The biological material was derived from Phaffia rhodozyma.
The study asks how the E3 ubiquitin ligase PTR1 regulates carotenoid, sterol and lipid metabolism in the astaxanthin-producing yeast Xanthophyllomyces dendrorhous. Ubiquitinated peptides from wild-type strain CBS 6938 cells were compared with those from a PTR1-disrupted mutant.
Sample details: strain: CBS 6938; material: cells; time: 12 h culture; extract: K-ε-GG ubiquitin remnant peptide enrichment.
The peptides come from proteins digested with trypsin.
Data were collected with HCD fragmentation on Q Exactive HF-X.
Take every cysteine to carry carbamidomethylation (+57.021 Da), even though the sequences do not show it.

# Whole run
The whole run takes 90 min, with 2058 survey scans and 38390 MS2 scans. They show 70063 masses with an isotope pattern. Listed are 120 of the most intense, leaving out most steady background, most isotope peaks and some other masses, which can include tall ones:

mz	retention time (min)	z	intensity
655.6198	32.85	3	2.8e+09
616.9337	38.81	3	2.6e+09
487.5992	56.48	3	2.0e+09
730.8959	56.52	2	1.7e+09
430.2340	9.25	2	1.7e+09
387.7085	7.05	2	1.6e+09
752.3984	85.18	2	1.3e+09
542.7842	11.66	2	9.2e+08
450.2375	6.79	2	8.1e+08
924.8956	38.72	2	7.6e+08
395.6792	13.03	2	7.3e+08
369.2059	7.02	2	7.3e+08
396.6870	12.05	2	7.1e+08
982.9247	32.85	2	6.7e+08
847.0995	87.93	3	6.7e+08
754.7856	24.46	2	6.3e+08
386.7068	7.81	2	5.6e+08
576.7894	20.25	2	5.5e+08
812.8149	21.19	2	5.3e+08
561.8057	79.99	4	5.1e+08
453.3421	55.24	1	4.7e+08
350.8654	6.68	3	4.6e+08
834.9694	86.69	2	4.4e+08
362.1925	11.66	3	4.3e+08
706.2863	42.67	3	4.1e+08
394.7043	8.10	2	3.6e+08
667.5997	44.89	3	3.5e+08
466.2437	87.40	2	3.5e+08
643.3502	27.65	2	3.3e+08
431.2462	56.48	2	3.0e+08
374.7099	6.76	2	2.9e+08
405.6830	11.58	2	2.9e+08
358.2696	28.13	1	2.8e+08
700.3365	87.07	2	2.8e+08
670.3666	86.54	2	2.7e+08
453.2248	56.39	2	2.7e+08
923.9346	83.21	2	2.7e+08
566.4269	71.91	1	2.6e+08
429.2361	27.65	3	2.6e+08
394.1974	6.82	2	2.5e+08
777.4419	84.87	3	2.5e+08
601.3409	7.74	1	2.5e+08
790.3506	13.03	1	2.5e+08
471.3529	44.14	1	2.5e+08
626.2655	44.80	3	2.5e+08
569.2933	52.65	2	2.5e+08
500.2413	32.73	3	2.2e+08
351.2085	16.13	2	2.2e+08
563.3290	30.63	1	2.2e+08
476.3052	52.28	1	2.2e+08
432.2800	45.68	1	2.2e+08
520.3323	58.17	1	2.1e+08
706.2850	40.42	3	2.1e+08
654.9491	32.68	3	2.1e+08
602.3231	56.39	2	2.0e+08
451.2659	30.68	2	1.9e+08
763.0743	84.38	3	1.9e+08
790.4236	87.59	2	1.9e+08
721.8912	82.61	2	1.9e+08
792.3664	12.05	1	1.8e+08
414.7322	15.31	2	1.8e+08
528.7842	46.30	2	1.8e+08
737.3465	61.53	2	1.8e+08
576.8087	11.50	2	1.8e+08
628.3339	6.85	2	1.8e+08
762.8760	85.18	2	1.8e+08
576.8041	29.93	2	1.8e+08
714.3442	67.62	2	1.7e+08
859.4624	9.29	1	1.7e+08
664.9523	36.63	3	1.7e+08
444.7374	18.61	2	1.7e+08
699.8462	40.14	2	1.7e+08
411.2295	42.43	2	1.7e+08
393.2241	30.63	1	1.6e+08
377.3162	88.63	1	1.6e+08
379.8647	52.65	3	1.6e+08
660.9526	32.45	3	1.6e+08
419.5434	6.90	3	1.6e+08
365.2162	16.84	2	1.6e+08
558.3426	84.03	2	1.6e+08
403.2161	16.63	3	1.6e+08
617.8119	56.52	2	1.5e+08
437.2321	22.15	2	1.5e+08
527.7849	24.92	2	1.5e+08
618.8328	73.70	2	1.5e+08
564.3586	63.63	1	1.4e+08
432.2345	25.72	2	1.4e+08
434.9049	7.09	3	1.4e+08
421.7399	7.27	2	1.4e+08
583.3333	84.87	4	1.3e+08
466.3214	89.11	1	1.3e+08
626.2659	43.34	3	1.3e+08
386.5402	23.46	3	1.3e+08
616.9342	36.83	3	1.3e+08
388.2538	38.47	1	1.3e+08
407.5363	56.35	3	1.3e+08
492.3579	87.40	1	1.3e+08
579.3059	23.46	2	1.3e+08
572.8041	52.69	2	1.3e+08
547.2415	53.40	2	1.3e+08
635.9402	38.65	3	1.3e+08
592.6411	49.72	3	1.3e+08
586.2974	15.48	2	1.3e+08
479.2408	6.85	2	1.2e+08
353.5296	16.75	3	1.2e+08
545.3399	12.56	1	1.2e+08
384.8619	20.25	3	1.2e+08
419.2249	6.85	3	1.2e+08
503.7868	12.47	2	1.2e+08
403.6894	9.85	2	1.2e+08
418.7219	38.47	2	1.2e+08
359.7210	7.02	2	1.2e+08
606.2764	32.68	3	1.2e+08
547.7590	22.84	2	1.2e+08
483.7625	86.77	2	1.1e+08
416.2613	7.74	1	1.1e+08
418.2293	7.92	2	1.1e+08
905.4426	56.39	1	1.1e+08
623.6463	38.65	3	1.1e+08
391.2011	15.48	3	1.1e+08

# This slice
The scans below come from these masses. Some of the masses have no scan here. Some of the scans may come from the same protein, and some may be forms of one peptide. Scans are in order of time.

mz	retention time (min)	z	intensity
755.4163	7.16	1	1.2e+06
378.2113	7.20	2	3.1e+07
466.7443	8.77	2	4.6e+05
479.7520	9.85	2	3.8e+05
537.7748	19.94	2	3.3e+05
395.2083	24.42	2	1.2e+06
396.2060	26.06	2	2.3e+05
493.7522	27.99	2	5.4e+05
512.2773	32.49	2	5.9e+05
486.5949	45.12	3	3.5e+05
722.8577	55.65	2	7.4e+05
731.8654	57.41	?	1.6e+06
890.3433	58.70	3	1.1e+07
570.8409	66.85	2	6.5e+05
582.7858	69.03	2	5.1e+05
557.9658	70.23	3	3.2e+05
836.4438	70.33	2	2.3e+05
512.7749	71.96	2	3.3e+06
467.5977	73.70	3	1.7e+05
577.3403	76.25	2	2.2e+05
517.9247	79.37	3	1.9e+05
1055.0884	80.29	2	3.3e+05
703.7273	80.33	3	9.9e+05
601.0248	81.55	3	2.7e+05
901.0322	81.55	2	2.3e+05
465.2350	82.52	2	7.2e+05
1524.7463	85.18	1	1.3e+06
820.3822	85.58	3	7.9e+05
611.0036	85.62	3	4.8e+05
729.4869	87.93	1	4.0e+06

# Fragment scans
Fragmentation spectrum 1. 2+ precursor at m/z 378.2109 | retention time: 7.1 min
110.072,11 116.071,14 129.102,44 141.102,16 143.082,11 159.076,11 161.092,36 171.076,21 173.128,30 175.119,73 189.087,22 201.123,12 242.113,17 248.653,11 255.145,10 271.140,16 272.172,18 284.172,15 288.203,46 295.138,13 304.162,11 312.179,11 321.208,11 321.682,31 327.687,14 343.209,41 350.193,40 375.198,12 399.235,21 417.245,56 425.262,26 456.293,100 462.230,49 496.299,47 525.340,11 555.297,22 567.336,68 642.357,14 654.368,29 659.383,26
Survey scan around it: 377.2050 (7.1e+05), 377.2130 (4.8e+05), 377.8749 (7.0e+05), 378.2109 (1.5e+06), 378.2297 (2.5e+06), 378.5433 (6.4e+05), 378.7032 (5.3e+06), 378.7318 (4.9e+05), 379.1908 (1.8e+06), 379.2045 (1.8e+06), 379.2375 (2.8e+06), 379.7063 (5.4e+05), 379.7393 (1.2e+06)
Fragment annotation: 110.072 = imm. H, 161.092 = a_2, 171.076 = b_2-H2O, 175.119 = y_1, 189.087 = b_2, 242.113 = b_3-H2O, 248.653 = y_4 2+, 284.172 = y_5 2+, 312.179 = y_2, 327.687 = y_6 2+, 425.262 = y_3, 496.299 = y_4, 567.336 = y_5, 654.368 = y_6
Best candidate: TSAALHR
ID confidence: almost certain
Source protein: Splicing factor 3a, subunit 1 (A0A0F7SI04, Phaffia rhodozyma)

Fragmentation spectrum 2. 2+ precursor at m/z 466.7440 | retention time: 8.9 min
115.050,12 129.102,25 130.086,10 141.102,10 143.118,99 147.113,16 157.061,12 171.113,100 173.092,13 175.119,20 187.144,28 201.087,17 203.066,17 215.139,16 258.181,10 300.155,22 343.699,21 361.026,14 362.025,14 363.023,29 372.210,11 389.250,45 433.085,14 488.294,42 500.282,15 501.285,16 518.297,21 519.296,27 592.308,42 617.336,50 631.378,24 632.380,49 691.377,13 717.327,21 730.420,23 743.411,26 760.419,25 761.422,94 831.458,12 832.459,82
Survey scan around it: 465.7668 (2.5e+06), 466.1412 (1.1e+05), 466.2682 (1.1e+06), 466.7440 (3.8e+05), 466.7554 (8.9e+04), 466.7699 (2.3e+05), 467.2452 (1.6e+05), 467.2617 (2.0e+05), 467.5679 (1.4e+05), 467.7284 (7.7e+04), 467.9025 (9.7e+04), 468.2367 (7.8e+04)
Fragment annotation: 175.119 = y_1, 203.066 = b_2, 488.294 = y_3, 617.336 = y_4, 730.420 = y_5
Best candidate: SDLEAK[+114.0429]R
ID confidence: more likely than not
Source protein: Gtp-binding protein rab5 (A0A0F7STW0, Phaffia rhodozyma), if the peptide is right

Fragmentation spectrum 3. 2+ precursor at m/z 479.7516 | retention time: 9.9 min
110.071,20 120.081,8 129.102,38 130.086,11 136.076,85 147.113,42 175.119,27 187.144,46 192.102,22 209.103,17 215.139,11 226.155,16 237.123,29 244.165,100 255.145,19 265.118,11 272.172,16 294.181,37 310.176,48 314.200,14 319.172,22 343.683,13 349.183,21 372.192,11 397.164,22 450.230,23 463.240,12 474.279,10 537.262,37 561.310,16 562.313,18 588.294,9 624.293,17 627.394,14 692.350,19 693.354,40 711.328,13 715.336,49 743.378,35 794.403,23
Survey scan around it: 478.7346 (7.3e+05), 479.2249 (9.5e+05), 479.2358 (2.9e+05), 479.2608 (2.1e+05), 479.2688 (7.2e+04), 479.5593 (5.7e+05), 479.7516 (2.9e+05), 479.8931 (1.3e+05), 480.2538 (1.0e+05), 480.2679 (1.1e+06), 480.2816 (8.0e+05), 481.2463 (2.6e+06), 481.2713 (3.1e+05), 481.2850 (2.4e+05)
Fragment annotation: 129.102 = y_1-H2O, 130.086 = y_1-NH3, 147.113 = y_1, 226.155 = y_2-H2O, 244.165 = y_2, 715.336 = b_7
Best candidate: TGLGDRDPK
ID confidence: about even
Source protein: Chromosome condensation complex Condensin, subunit G (A0A0F7SF44, Phaffia rhodozyma), if the peptide is right
Looks chimeric with: MQHISQSSSTSSR (3+), giving 175.119 = y_1, 349.183 = y_3, 397.164 = b_3, 450.230 = y_4, 537.262 = y_5, 624.293 = y_6, 711.328 = y_7

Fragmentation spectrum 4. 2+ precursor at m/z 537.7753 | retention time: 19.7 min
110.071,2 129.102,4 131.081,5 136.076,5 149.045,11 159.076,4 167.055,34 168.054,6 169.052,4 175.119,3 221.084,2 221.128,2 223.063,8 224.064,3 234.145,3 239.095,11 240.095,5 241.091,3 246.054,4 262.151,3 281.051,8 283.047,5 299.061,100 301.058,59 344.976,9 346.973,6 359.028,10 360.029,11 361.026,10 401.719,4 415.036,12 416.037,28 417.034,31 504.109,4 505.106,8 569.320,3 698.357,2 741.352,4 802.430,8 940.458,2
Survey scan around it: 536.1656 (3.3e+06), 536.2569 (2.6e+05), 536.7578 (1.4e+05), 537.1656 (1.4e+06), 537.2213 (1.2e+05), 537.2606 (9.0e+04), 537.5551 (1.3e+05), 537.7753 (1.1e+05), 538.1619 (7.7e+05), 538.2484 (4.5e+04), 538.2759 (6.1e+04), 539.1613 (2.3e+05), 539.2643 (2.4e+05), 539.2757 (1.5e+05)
Fragment annotation: 129.102 = y_1-H2O, 131.081 = a_2, 159.076 = b_2, 234.145 = y_2, 401.719 = y_7 2+, 802.430 = y_7
Best candidate: SANPTQLESK
ID confidence: highly likely
Source protein: Splicing factor 3a, subunit 1 (A0A0F7SI04, Phaffia rhodozyma)

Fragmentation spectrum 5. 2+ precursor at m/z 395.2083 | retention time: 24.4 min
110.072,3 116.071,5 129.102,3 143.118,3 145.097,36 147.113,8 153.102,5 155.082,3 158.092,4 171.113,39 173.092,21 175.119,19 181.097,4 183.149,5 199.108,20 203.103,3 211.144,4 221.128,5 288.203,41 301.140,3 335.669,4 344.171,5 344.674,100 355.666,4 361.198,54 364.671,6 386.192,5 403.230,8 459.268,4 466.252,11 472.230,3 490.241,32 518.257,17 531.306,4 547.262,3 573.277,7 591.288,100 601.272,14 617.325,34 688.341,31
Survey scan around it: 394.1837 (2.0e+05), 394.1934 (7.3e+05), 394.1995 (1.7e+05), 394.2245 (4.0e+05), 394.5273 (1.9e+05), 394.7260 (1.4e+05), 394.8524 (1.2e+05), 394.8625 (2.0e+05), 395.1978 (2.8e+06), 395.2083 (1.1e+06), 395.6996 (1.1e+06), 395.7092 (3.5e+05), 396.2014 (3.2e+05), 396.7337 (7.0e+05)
Fragment annotation: 145.097 = a_2, 155.082 = b_2-H2O, 158.092 = y_1-NH3, 173.092 = b_2, 175.119 = y_1, 288.203 = y_2, 403.230 = y_3, 518.257 = y_4, 617.325 = y_5
Best candidate: TAVDDLR
ID confidence: almost certain
Source protein: 26S proteasome regulatory subunit 4 homolog (A0A0F7SHT7, Phaffia rhodozyma)

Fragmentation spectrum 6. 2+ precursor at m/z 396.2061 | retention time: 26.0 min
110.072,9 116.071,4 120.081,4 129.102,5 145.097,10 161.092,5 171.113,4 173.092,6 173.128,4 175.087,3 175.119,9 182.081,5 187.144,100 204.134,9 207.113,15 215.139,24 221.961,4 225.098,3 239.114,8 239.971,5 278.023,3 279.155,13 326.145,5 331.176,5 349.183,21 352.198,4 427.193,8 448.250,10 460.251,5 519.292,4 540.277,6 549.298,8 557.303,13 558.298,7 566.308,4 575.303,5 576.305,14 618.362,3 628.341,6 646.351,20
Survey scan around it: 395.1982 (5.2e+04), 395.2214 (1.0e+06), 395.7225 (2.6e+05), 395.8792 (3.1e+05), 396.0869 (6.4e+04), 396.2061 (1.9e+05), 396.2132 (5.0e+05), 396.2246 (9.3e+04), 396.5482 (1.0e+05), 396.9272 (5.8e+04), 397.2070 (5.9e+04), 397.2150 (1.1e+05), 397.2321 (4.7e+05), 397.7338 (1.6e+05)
Fragment annotation: 120.081 = imm. F, 175.119 = y_1, 207.113 = a_2, 279.155 = y_5 2+, 460.251 = y_4, 540.277 = y_5-NH3, 557.303 = y_5
Best candidate: SFPTSPR
ID confidence: highly likely
Source protein: Predicted histone tail methylase containing SET domain (A0A0F7SMG5, Phaffia rhodozyma)
Looks chimeric with: TSTHIPTVSSR (3+), giving 349.183 = y_3, 427.193 = b_4, 448.250 = y_4, 549.298 = y_5, 646.351 = y_6

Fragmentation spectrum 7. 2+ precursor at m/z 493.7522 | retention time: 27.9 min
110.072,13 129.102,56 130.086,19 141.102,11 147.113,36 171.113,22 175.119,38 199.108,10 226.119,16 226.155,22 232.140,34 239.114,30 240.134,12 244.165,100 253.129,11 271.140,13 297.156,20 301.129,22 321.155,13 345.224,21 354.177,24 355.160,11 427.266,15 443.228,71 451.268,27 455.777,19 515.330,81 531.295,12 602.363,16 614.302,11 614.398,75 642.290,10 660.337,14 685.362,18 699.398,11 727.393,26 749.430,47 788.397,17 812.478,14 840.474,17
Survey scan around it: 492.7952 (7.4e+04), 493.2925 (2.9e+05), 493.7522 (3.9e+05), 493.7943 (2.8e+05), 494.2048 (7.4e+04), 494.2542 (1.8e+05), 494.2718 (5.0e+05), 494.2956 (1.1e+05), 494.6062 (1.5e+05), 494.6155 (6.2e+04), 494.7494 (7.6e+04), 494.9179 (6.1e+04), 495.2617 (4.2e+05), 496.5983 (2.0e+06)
Fragment annotation: 129.102 = y_1-H2O, 130.086 = y_1-NH3, 147.113 = y_1, 171.113 = a_2, 199.108 = b_2, 226.155 = y_2-H2O, 244.165 = y_2, 355.160 = PQE internal, 443.228 = y_8 2+, 531.295 = y_5, 642.290 = PQEMGV internal, 660.337 = y_6, 788.397 = y_7
Best candidate: TPQEMGVPK
ID confidence: almost certain
Source protein: Multidrug/pheromone exporter, ABC superfamily (A0A0F7SQF8, Phaffia rhodozyma)

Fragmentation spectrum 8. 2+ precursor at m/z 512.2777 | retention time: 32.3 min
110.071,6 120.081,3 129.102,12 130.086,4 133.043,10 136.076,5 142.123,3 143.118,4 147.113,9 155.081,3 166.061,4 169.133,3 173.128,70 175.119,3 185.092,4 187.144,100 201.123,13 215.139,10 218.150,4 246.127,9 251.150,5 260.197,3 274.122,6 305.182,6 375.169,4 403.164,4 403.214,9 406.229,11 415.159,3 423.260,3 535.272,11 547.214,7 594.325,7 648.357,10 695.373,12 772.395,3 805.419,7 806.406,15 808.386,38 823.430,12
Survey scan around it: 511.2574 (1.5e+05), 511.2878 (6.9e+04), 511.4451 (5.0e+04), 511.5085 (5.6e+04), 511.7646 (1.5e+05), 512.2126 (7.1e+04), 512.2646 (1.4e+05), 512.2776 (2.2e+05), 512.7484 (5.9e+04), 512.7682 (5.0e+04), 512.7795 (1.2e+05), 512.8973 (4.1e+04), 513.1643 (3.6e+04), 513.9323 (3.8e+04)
Fragment annotation: 129.102 = y_1-H2O, 130.086 = y_1-NH3, 136.076 = imm. Y, 147.113 = y_1, 173.128 = a_2, 201.123 = b_2, 260.197 = y_2, 403.214 = y_7-H2O 2+, 406.229 = y_3-NH3, 423.260 = y_3, 594.325 = y_5, 695.373 = y_6, 805.419 = y_7-H2O, 806.406 = y_7-NH3, 823.430 = y_7
Best candidate: TVQTGNYLK
ID confidence: almost certain
Source protein: Chromosome condensation complex Condensin, subunit G (A0A0F7SF44, Phaffia rhodozyma)
Looks chimeric with: TICIETSAK (2+), giving 215.139 = b_2, 218.150 = y_2, 305.182 = y_3, 375.169 = b_3, 535.272 = y_5, 648.357 = y_6, 808.386 = y_7

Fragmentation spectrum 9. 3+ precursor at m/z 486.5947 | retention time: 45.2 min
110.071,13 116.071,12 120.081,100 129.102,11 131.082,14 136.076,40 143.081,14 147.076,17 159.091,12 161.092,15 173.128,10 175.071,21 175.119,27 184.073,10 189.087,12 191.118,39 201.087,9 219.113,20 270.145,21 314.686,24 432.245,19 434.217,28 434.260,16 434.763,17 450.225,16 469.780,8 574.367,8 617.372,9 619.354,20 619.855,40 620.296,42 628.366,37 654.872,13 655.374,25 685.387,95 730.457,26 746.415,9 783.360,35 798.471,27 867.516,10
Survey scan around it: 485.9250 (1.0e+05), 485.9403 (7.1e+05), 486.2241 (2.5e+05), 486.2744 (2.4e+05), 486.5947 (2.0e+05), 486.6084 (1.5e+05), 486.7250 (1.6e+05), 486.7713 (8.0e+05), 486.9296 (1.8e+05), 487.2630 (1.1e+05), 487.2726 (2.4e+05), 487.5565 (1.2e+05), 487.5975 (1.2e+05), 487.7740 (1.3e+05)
Fragment annotation: 131.082 = a_2, 175.119 = y_1, 617.372 = y_4, 746.415 = y_5
Best candidate: SANPTQLESK[+114.0429]IR
ID confidence: highly likely
Source protein: Splicing factor 3a, subunit 1 (A0A0F7SI04, Phaffia rhodozyma)

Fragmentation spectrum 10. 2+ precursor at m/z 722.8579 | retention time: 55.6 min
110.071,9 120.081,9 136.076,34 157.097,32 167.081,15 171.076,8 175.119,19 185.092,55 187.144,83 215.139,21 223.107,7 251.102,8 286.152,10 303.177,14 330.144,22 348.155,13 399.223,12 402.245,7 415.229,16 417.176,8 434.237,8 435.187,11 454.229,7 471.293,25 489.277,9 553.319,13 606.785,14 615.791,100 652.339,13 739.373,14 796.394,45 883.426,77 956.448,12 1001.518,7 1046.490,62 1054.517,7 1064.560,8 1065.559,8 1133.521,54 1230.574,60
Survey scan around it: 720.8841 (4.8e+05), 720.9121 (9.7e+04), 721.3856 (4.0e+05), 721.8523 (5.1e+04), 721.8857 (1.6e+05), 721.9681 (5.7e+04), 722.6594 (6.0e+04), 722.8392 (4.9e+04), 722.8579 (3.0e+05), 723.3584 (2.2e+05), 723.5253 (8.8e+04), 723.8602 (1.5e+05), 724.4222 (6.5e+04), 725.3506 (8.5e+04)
Fragment annotation: 136.076 = imm. Y, 157.097 = VG internal, 167.081 = PS-H2O internal, 175.119 = y_1, 185.092 = PS internal, 187.144 = a_2, 215.139 = b_2, 223.107 = SY-CO internal, 251.102 = SY internal, 286.152 = y_3-NH3, 303.177 = y_3, 330.144 = PSY-H2O internal, 348.155 = PSY internal, 399.223 = b_4, 402.245 = y_4, 435.187 = PSYS internal, 489.277 = y_5, 606.785 = y_12-H2O 2+, 615.791 = y_12 2+, 652.339 = y_6, 739.373 = y_7, 796.394 = y_8, 883.426 = y_9, 1046.490 = y_10, 1133.521 = y_11, 1230.574 = y_12
Best candidate: TLPSYSGSYSVGAR
ID confidence: almost certain
Source protein: 1-alkyl-2-acetylglycerophosphocholine esterase (A0A0F7SV25, Phaffia rhodozyma)

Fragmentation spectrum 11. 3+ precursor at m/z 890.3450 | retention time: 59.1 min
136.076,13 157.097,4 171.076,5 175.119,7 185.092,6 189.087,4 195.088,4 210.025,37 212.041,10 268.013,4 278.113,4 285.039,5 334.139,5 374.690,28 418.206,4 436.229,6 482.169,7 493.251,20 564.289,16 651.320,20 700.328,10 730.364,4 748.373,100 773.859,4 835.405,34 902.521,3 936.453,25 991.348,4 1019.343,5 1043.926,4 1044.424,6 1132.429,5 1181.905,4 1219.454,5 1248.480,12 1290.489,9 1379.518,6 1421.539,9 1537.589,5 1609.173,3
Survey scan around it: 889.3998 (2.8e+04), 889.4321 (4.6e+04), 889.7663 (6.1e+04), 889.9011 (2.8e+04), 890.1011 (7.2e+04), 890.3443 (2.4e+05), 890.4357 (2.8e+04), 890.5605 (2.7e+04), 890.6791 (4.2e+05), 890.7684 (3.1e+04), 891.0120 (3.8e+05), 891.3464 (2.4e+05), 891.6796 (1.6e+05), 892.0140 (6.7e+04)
Fragment annotation: none made
Best candidate: no reliable match

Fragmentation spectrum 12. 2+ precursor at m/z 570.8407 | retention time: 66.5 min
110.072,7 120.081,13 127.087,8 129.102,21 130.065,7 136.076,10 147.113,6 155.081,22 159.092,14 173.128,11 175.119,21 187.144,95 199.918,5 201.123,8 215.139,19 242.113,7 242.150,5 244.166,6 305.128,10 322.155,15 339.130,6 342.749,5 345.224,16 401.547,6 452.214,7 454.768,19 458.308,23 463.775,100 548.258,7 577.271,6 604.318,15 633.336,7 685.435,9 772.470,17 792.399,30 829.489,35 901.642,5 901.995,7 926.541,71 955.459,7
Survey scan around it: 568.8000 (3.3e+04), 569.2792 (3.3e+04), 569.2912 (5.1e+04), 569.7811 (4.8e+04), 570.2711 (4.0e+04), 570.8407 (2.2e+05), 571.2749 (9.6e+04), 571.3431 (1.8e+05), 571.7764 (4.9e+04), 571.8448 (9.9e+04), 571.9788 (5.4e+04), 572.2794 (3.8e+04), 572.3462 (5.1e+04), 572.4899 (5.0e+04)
Fragment annotation: 127.087 = PG-CO internal, 155.081 = PG internal, 175.119 = y_1, 187.144 = a_2, 215.139 = b_2, 242.113 = PGS internal, 345.224 = y_3, 454.768 = y_9-H2O 2+, 458.308 = y_4, 463.775 = y_9 2+, 685.435 = y_6, 772.470 = y_7, 829.489 = y_8, 926.541 = y_9
Best candidate: TIPGSNLIVAR
ID confidence: almost certain
Source protein: Structural maintenance of chromosomes protein (A0A0F7SQD6, Phaffia rhodozyma)

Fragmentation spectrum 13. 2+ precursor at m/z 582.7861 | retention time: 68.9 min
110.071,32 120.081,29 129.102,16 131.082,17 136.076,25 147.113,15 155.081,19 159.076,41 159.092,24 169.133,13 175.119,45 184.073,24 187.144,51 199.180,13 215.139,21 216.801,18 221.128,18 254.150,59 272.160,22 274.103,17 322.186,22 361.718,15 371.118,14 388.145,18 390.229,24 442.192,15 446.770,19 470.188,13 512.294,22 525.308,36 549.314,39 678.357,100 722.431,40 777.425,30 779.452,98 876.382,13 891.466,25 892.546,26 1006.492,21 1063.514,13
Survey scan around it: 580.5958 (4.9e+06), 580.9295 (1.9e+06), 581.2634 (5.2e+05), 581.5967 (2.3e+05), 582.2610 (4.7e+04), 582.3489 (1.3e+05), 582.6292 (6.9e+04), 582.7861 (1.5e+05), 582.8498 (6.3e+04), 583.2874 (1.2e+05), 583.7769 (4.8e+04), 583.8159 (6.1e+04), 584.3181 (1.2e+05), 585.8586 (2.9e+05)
Fragment annotation: 120.081 = imm. F, 131.082 = a_2, 159.076 = b_2, 175.119 = y_1, 274.103 = b_3, 322.186 = y_2, 371.118 = b_4-NH3, 388.145 = b_4, 470.188 = b_5-NH3, 549.314 = y_4, 678.357 = y_5, 777.425 = y_6, 891.466 = y_7, 1006.492 = y_8, 1063.514 = y_9
Best candidate: TGDNVENLFR
ID confidence: almost certain
Source protein: Gtp-binding protein rab5 (A0A0F7STW0, Phaffia rhodozyma)
Looks chimeric with: ASLLGPLHSLR (2+), giving 272.160 = b_3, 512.294 = y_4, 722.431 = y_6, 779.452 = y_7

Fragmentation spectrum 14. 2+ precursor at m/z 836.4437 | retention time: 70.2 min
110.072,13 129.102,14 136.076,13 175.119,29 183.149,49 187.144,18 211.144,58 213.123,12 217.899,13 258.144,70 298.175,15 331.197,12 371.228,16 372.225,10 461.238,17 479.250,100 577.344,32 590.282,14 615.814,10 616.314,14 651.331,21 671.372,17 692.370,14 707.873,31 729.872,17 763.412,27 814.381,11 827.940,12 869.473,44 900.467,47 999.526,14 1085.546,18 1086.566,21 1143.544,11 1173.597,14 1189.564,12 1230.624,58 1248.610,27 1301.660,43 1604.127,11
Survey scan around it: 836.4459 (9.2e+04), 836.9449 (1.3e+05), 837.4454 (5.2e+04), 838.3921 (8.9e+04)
Fragment annotation: 110.072 = imm. H, 175.119 = y_1, 258.144 = b_3, 371.228 = b_4, 577.344 = y_5, 615.814 = y_12 2+, 616.314 = y_12 2+ M+1, 651.331 = y_13 2+, 692.370 = y_6, 707.873 = y_14 2+, 763.412 = y_7, 900.467 = y_8, 999.526 = y_9, 1086.566 = y_10, 1173.597 = y_11, 1230.624 = y_12, 1301.660 = y_13
Best candidate: TGVLAGSSVHADAAFLR
ID confidence: almost certain
Source protein: Oligoribonuclease (3'->5' exoribonuclease) (A0A0F7SR39, Phaffia rhodozyma)

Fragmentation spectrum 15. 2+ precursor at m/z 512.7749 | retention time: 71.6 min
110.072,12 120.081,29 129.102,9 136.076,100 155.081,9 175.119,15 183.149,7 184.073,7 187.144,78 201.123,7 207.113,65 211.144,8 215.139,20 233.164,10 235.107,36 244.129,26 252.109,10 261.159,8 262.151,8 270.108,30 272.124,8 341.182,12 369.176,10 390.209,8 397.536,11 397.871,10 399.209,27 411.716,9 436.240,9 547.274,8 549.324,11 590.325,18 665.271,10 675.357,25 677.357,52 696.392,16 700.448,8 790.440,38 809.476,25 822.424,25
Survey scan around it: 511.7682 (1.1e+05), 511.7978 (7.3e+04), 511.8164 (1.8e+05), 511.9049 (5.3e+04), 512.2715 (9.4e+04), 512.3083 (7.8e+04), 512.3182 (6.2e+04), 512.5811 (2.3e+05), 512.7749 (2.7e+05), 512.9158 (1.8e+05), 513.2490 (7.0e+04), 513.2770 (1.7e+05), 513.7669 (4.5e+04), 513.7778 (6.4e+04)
Fragment annotation: 120.081 = imm. F, 175.119 = y_1, 207.113 = a_2, 235.107 = b_2, 390.209 = y_3, 590.325 = y_5, 677.357 = y_6, 790.440 = y_7
Best candidate: SFLSSLSQR
ID confidence: almost certain
Source protein: Splicing factor 3a, subunit 1 (A0A0F7SI04, Phaffia rhodozyma)
Looks chimeric with: TIIFLSTTK (2+), giving 215.139 = b_2, 436.240 = y_4, 549.324 = y_5, 696.392 = y_6, 809.476 = y_7

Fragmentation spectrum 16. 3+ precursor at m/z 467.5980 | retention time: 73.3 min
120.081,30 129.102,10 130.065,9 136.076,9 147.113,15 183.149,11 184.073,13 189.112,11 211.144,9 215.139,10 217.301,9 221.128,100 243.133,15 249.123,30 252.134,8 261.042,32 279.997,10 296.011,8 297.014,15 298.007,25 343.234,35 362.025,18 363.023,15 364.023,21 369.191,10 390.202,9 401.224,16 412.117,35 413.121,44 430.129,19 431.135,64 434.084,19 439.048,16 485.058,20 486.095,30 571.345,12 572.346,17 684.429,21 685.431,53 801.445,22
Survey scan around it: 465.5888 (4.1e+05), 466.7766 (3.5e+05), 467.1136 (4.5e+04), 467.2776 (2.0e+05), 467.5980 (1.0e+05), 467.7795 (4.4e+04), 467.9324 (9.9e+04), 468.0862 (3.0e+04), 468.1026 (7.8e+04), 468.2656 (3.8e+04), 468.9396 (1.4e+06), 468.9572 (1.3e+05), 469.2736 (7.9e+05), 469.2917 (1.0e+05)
Fragment annotation: 120.081 = imm. F, 129.102 = y_1-H2O, 147.113 = y_1, 215.139 = a_2, 243.133 = b_2, 390.202 = b_3, 401.224 = y_6 2+, 801.445 = y_6
Best candidate: IEFPLPDVK[+114.0429]TK
ID confidence: highly likely
Source protein: 26S proteasome regulatory subunit 4 homolog (A0A0F7SHT7, Phaffia rhodozyma)

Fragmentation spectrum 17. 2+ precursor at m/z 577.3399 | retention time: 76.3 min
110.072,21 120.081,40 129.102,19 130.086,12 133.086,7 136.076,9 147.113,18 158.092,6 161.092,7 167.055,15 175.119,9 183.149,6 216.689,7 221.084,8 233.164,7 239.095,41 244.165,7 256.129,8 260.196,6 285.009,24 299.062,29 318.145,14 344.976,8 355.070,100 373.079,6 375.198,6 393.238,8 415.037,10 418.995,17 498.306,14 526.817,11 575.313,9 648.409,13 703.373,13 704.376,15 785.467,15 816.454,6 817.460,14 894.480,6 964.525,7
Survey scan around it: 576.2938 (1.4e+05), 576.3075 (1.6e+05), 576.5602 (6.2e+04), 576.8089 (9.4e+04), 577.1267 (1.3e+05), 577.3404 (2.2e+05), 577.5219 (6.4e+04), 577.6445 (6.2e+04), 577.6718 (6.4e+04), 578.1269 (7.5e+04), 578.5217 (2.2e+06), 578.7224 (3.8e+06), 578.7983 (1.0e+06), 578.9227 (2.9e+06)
Fragment annotation: 110.072 = imm. H, 120.081 = imm. F, 129.102 = y_1-H2O, 130.086 = y_1-NH3, 147.113 = y_1, 256.129 = b_3, 260.196 = y_2, 393.238 = y_7 2+, 498.306 = y_9 2+, 526.817 = y_10 2+, 648.409 = y_6, 785.467 = y_7, 894.480 = b_9
Best candidate: TGPLHALGFLK
ID confidence: almost certain
Source protein: HMG-box transcription factor (A0A0F7SV28, Phaffia rhodozyma)
Looks chimeric with: STFLQSIAER (2+), giving 175.119 = y_1, 375.198 = y_3, 575.313 = y_5, 703.373 = y_6, 816.454 = y_7

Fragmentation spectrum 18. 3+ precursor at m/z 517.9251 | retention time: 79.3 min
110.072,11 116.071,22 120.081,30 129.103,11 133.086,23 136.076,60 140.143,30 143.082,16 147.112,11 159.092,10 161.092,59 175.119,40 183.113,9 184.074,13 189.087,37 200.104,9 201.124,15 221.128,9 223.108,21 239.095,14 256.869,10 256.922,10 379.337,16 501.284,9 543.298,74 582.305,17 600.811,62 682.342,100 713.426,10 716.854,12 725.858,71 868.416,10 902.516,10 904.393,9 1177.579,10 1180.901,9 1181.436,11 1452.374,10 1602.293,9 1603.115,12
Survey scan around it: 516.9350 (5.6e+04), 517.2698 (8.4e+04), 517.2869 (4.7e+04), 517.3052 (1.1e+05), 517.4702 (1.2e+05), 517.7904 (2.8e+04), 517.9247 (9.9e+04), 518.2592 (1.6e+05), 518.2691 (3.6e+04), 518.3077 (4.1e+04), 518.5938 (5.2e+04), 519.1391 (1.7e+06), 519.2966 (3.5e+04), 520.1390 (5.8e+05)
Fragment annotation: 120.081 = imm. F, 136.076 = imm. Y, 161.092 = a_2, 175.119 = y_1, 189.087 = b_2, 543.298 = y_8 2+, 582.305 = y_4, 600.811 = y_9 2+, 682.342 = y_10 2+, 716.854 = y_11-H2O 2+, 725.858 = y_11 2+
Best candidate: TSYDTFVRPYFR
ID confidence: almost certain
Source protein: Mediator of RNA polymerase II transcription subunit 19 (A0A0F7SFT5, Phaffia rhodozyma)

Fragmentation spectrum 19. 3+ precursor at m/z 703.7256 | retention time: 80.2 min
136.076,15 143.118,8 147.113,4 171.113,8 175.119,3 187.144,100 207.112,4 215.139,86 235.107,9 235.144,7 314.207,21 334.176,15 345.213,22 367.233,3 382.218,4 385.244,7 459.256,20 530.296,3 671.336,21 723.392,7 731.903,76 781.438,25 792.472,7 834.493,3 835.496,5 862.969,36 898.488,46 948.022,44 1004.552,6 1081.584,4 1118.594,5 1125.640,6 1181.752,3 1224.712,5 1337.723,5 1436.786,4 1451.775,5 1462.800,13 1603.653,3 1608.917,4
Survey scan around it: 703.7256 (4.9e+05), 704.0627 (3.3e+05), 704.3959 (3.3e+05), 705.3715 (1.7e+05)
Fragment annotation: 136.076 = imm. Y, 143.118 = VA-CO internal, 147.113 = y_1, 171.113 = VA internal, 187.144 = a_2, 207.112 = AY-CO internal, 215.139 = b_2, 235.107 = AY internal, 314.207 = b_3, 334.176 = VAY internal, 345.213 = y_3, 367.233 = b_4-H2O, 382.218 = PQR internal, 385.244 = b_4, 459.256 = y_4, 530.296 = b_5-H2O, 671.336 = y_6, 723.392 = y_13-NH3 2+, 731.903 = y_13 2+, 781.438 = y_14 2+, 862.969 = y_15 2+, 898.488 = y_16 2+, 948.022 = y_17 2+, 1081.584 = y_10, 1125.640 = b_10, 1462.800 = y_13
Best candidate: TLVAYVPQRPSLLPDNPTK
ID confidence: almost certain
Source protein: Multidrug/pheromone exporter, ABC superfamily (A0A0F7SQF8, Phaffia rhodozyma)

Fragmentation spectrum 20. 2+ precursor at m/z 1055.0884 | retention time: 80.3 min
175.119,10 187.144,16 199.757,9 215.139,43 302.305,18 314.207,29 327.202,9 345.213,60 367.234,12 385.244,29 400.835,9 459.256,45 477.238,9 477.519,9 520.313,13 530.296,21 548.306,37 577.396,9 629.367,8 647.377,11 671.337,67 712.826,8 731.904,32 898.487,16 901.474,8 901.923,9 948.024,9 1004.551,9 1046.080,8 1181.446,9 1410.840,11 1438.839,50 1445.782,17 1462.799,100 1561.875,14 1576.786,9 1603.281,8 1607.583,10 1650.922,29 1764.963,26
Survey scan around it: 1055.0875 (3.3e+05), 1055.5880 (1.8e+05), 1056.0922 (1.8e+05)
Same neutral mass as scan 19, in a different charge state and at about the same time. The peaks in common include scan 19's b_4, y_3, y_4, y_6, y_13, y_13 2+, y_16 2+ and y_17 2+.
Fragment annotation: 187.144 = a_2, 215.139 = b_2, 314.207 = b_3, 327.202 = y_3-H2O, 345.213 = y_3, 367.234 = b_4-H2O, 385.244 = b_4, 459.256 = y_4, 520.313 = a_5, 530.296 = b_5-H2O, 548.306 = b_5, 629.367 = b_6-H2O, 647.377 = b_6, 671.337 = y_6, 731.904 = y_13 2+, 898.487 = y_16 2+, 948.024 = y_17 2+, 1046.080 = p-H2O 2+, 1410.840 = a_13, 1438.839 = b_13, 1445.782 = y_13-NH3, 1462.799 = y_13, 1561.875 = y_14, 1650.922 = b_15, 1764.963 = b_16
Best candidate: TLVAYVPQRPSLLPDNPTK
ID confidence: almost certain
Source protein: Multidrug/pheromone exporter, ABC superfamily (A0A0F7SQF8, Phaffia rhodozyma)

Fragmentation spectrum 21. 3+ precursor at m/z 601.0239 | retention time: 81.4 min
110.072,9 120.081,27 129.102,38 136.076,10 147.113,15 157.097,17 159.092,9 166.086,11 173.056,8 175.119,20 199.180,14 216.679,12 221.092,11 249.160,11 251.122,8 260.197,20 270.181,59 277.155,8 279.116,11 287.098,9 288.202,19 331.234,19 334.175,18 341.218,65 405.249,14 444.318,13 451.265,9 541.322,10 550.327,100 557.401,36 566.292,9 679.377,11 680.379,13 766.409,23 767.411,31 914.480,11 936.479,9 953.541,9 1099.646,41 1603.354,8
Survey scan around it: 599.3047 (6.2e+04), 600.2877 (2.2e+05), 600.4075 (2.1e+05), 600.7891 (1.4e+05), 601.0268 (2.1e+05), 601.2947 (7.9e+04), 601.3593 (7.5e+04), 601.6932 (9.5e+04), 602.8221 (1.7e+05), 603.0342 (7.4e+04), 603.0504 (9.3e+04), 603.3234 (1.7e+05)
Fragment annotation: 129.102 = a_2, 136.076 = imm. Y, 147.113 = y_1, 157.097 = b_2, 221.092 = YG internal, 249.160 = LY-CO internal, 270.181 = b_3, 277.155 = LY internal, 331.234 = y_3, 334.175 = LYG internal, 444.318 = y_4, 541.322 = y_10-H2O 2+, 550.327 = y_10 2+, 679.377 = b_13 2+, 1099.646 = y_10
Best candidate: GVILYGVPGTGK[+114.0429]TLLAK
ID confidence: highly likely
Source protein: 26S proteasome regulatory subunit 4 homolog (A0A0F7SHT7, Phaffia rhodozyma)
Looks chimeric with: GDNFSLDYLR (2+), giving 173.056 = b_2, 175.119 = y_1, 287.098 = b_3, 288.202 = y_2, 451.265 = y_3, 566.292 = y_4, 766.409 = y_6

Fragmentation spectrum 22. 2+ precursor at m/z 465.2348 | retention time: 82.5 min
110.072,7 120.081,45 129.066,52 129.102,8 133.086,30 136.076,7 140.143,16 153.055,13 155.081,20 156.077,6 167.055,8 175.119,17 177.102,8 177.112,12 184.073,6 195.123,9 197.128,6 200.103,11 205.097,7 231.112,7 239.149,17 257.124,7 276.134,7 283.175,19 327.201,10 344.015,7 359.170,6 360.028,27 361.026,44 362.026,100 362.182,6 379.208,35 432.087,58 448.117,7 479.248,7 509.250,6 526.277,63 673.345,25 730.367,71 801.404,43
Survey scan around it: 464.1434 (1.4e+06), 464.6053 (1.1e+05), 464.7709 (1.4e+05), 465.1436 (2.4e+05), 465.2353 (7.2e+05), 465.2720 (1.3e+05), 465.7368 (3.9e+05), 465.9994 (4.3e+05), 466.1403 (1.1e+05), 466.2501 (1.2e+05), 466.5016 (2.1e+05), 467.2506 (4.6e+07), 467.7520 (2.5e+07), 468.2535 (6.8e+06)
Fragment annotation: 120.081 = imm. F, 129.066 = b_2, 175.119 = y_1, 177.102 = GF-CO internal, 200.103 = b_3, 205.097 = GF internal, 257.124 = b_4, 276.134 = AGF internal, 362.182 = y_3-NH3, 379.208 = y_3, 509.250 = y_4-NH3, 526.277 = y_4, 673.345 = y_5, 730.367 = y_6, 801.404 = y_7
Best candidate: GAAGFFGFR
ID confidence: almost certain
Source protein: dynamin GTPase (A0A0F7SU76, Phaffia rhodozyma)

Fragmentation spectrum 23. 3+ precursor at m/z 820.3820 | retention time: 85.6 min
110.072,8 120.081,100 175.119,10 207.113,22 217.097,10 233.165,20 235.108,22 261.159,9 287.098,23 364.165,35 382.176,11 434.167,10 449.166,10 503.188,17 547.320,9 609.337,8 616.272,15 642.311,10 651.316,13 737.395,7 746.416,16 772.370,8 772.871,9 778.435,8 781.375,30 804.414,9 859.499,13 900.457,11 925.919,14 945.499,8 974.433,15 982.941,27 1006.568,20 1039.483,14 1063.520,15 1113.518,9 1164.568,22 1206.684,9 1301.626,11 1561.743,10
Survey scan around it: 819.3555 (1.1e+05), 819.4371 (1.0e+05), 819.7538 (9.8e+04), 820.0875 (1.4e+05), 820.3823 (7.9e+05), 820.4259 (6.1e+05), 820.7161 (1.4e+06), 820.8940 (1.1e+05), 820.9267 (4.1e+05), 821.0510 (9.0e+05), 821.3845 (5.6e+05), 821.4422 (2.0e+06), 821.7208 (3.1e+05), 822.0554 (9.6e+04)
Fragment annotation: 110.072 = imm. H, 120.081 = imm. F, 175.119 = y_1, 207.113 = a_2, 217.097 = b_2-H2O, 233.165 = FL-CO internal, 235.108 = b_2, 261.159 = FL internal, 364.165 = b_3-H2O, 382.176 = b_3, 609.337 = y_5, 642.311 = y_10-H2O 2+, 651.316 = y_10 2+, 737.395 = y_6, 772.370 = y_12-H2O 2+, 772.871 = y_12-H2O 2+ M+1, 781.375 = y_12 2+, 900.457 = y_7, 974.433 = y_16-NH3 2+, 982.941 = y_16 2+, 1039.483 = y_17 2+, 1063.520 = y_8, 1164.568 = y_9, 1301.626 = y_10, 1561.743 = y_12
Best candidate: FSFLNSSDPYHTYYQYSLAR
ID confidence: almost certain
Source protein: Splicing factor 3a, subunit 1 (A0A0F7SI04, Phaffia rhodozyma)

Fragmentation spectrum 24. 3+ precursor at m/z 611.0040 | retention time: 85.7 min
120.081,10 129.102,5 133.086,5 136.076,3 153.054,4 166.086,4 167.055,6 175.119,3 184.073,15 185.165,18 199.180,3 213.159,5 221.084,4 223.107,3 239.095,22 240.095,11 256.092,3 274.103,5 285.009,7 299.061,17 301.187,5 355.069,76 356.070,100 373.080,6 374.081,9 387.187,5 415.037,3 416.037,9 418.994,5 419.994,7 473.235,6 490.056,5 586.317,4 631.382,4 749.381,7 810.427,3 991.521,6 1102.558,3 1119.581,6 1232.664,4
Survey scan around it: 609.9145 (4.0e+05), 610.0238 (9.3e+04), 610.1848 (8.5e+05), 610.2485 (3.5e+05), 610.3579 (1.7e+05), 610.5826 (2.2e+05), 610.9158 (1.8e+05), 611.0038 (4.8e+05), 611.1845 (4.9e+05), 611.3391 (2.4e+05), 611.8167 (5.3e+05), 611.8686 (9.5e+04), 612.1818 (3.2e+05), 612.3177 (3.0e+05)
Fragment annotation: 129.102 = y_1-H2O, 136.076 = imm. Y, 185.165 = a_2, 213.159 = b_2, 301.187 = y_3, 473.235 = y_5, 586.317 = y_6, 749.381 = y_7, 991.521 = y_8, 1102.558 = y_9-NH3, 1119.581 = y_9, 1232.664 = y_10
Best candidate: IVGSELIQK[+114.0429]YLGDGPK
ID confidence: almost certain
Source protein: 26S proteasome regulatory subunit 4 homolog (A0A0F7SHT7, Phaffia rhodozyma)

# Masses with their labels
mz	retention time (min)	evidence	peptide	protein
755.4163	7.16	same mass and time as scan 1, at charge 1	TSAALHR	Splicing factor 3a, subunit 1 (A0A0F7SI04)
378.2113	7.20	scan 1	TSAALHR	Splicing factor 3a, subunit 1 (A0A0F7SI04)
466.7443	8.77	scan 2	SDLEAK[+114.0429]R (uncertain)	Gtp-binding protein rab5 (A0A0F7STW0), if the peptide is right
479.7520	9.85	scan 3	TGLGDRDPK (only a guess)	Chromosome condensation complex Condensin, subunit G (A0A0F7SF44), if the peptide is right
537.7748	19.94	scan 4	SANPTQLESK	Splicing factor 3a, subunit 1 (A0A0F7SI04)
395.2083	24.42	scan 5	TAVDDLR	26S proteasome regulatory subunit 4 homolog (A0A0F7SHT7)
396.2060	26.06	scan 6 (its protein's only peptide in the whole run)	SFPTSPR	Predicted histone tail methylase containing SET domain (A0A0F7SMG5) (rests on one peptide)
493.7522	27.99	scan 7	TPQEMGVPK	Multidrug/pheromone exporter, ABC superfamily (A0A0F7SQF8)
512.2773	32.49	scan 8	TVQTGNYLK	Chromosome condensation complex Condensin, subunit G (A0A0F7SF44)
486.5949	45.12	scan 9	SANPTQLESK[+114.0429]IR	Splicing factor 3a, subunit 1 (A0A0F7SI04)
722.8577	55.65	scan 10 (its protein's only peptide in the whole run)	TLPSYSGSYSVGAR	1-alkyl-2-acetylglycerophosphocholine esterase (A0A0F7SV25) (rests on one peptide)
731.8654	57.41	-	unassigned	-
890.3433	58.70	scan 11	unassigned	-
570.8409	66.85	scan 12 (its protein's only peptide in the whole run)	TIPGSNLIVAR	Structural maintenance of chromosomes protein (A0A0F7SQD6) (rests on one peptide)
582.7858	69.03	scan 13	TGDNVENLFR	Gtp-binding protein rab5 (A0A0F7STW0)
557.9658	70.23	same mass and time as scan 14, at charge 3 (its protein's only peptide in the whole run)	TGVLAGSSVHADAAFLR	Oligoribonuclease (3'->5' exoribonuclease) (A0A0F7SR39) (rests on one peptide)
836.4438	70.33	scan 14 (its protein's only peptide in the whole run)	TGVLAGSSVHADAAFLR	Oligoribonuclease (3'->5' exoribonuclease) (A0A0F7SR39) (rests on one peptide)
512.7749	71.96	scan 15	SFLSSLSQR	Splicing factor 3a, subunit 1 (A0A0F7SI04)
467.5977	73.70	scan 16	IEFPLPDVK[+114.0429]TK	26S proteasome regulatory subunit 4 homolog (A0A0F7SHT7)
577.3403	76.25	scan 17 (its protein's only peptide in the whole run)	TGPLHALGFLK	HMG-box transcription factor (A0A0F7SV28) (rests on one peptide)
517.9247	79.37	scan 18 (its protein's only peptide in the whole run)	TSYDTFVRPYFR	Mediator of RNA polymerase II transcription subunit 19 (A0A0F7SFT5) (rests on one peptide)
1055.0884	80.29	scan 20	TLVAYVPQRPSLLPDNPTK	Multidrug/pheromone exporter, ABC superfamily (A0A0F7SQF8)
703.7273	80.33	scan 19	TLVAYVPQRPSLLPDNPTK	Multidrug/pheromone exporter, ABC superfamily (A0A0F7SQF8)
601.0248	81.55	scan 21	GVILYGVPGTGK[+114.0429]TLLAK	26S proteasome regulatory subunit 4 homolog (A0A0F7SHT7)
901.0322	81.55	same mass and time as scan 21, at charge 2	GVILYGVPGTGK[+114.0429]TLLAK	26S proteasome regulatory subunit 4 homolog (A0A0F7SHT7)
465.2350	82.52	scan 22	GAAGFFGFR	dynamin GTPase (A0A0F7SU76)
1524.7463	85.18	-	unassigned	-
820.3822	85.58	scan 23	FSFLNSSDPYHTYYQYSLAR	Splicing factor 3a, subunit 1 (A0A0F7SI04)
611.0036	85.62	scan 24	IVGSELIQK[+114.0429]YLGDGPK	26S proteasome regulatory subunit 4 homolog (A0A0F7SHT7)
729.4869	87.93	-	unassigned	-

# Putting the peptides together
- Scans 1, 4, 9, 15 and 23: 5 peptides of Splicing factor 3a, subunit 1 (A0A0F7SI04, Phaffia rhodozyma). These scans cover residues 57-75, 84-103 and 181-189 of its 769 residues.
- Scans 5, 16, 21 and 24: 4 peptides of 26S proteasome regulatory subunit 4 homolog (A0A0F7SHT7, Phaffia rhodozyma). These scans cover residues 102-108, 226-242, 255-270 and 356-366 of its 445 residues.
- Scans 7, 19 and 20: 2 peptides of Multidrug/pheromone exporter, ABC superfamily (A0A0F7SQF8, Phaffia rhodozyma). These scans cover residues 71-79 and 82-100 of its 275 residues.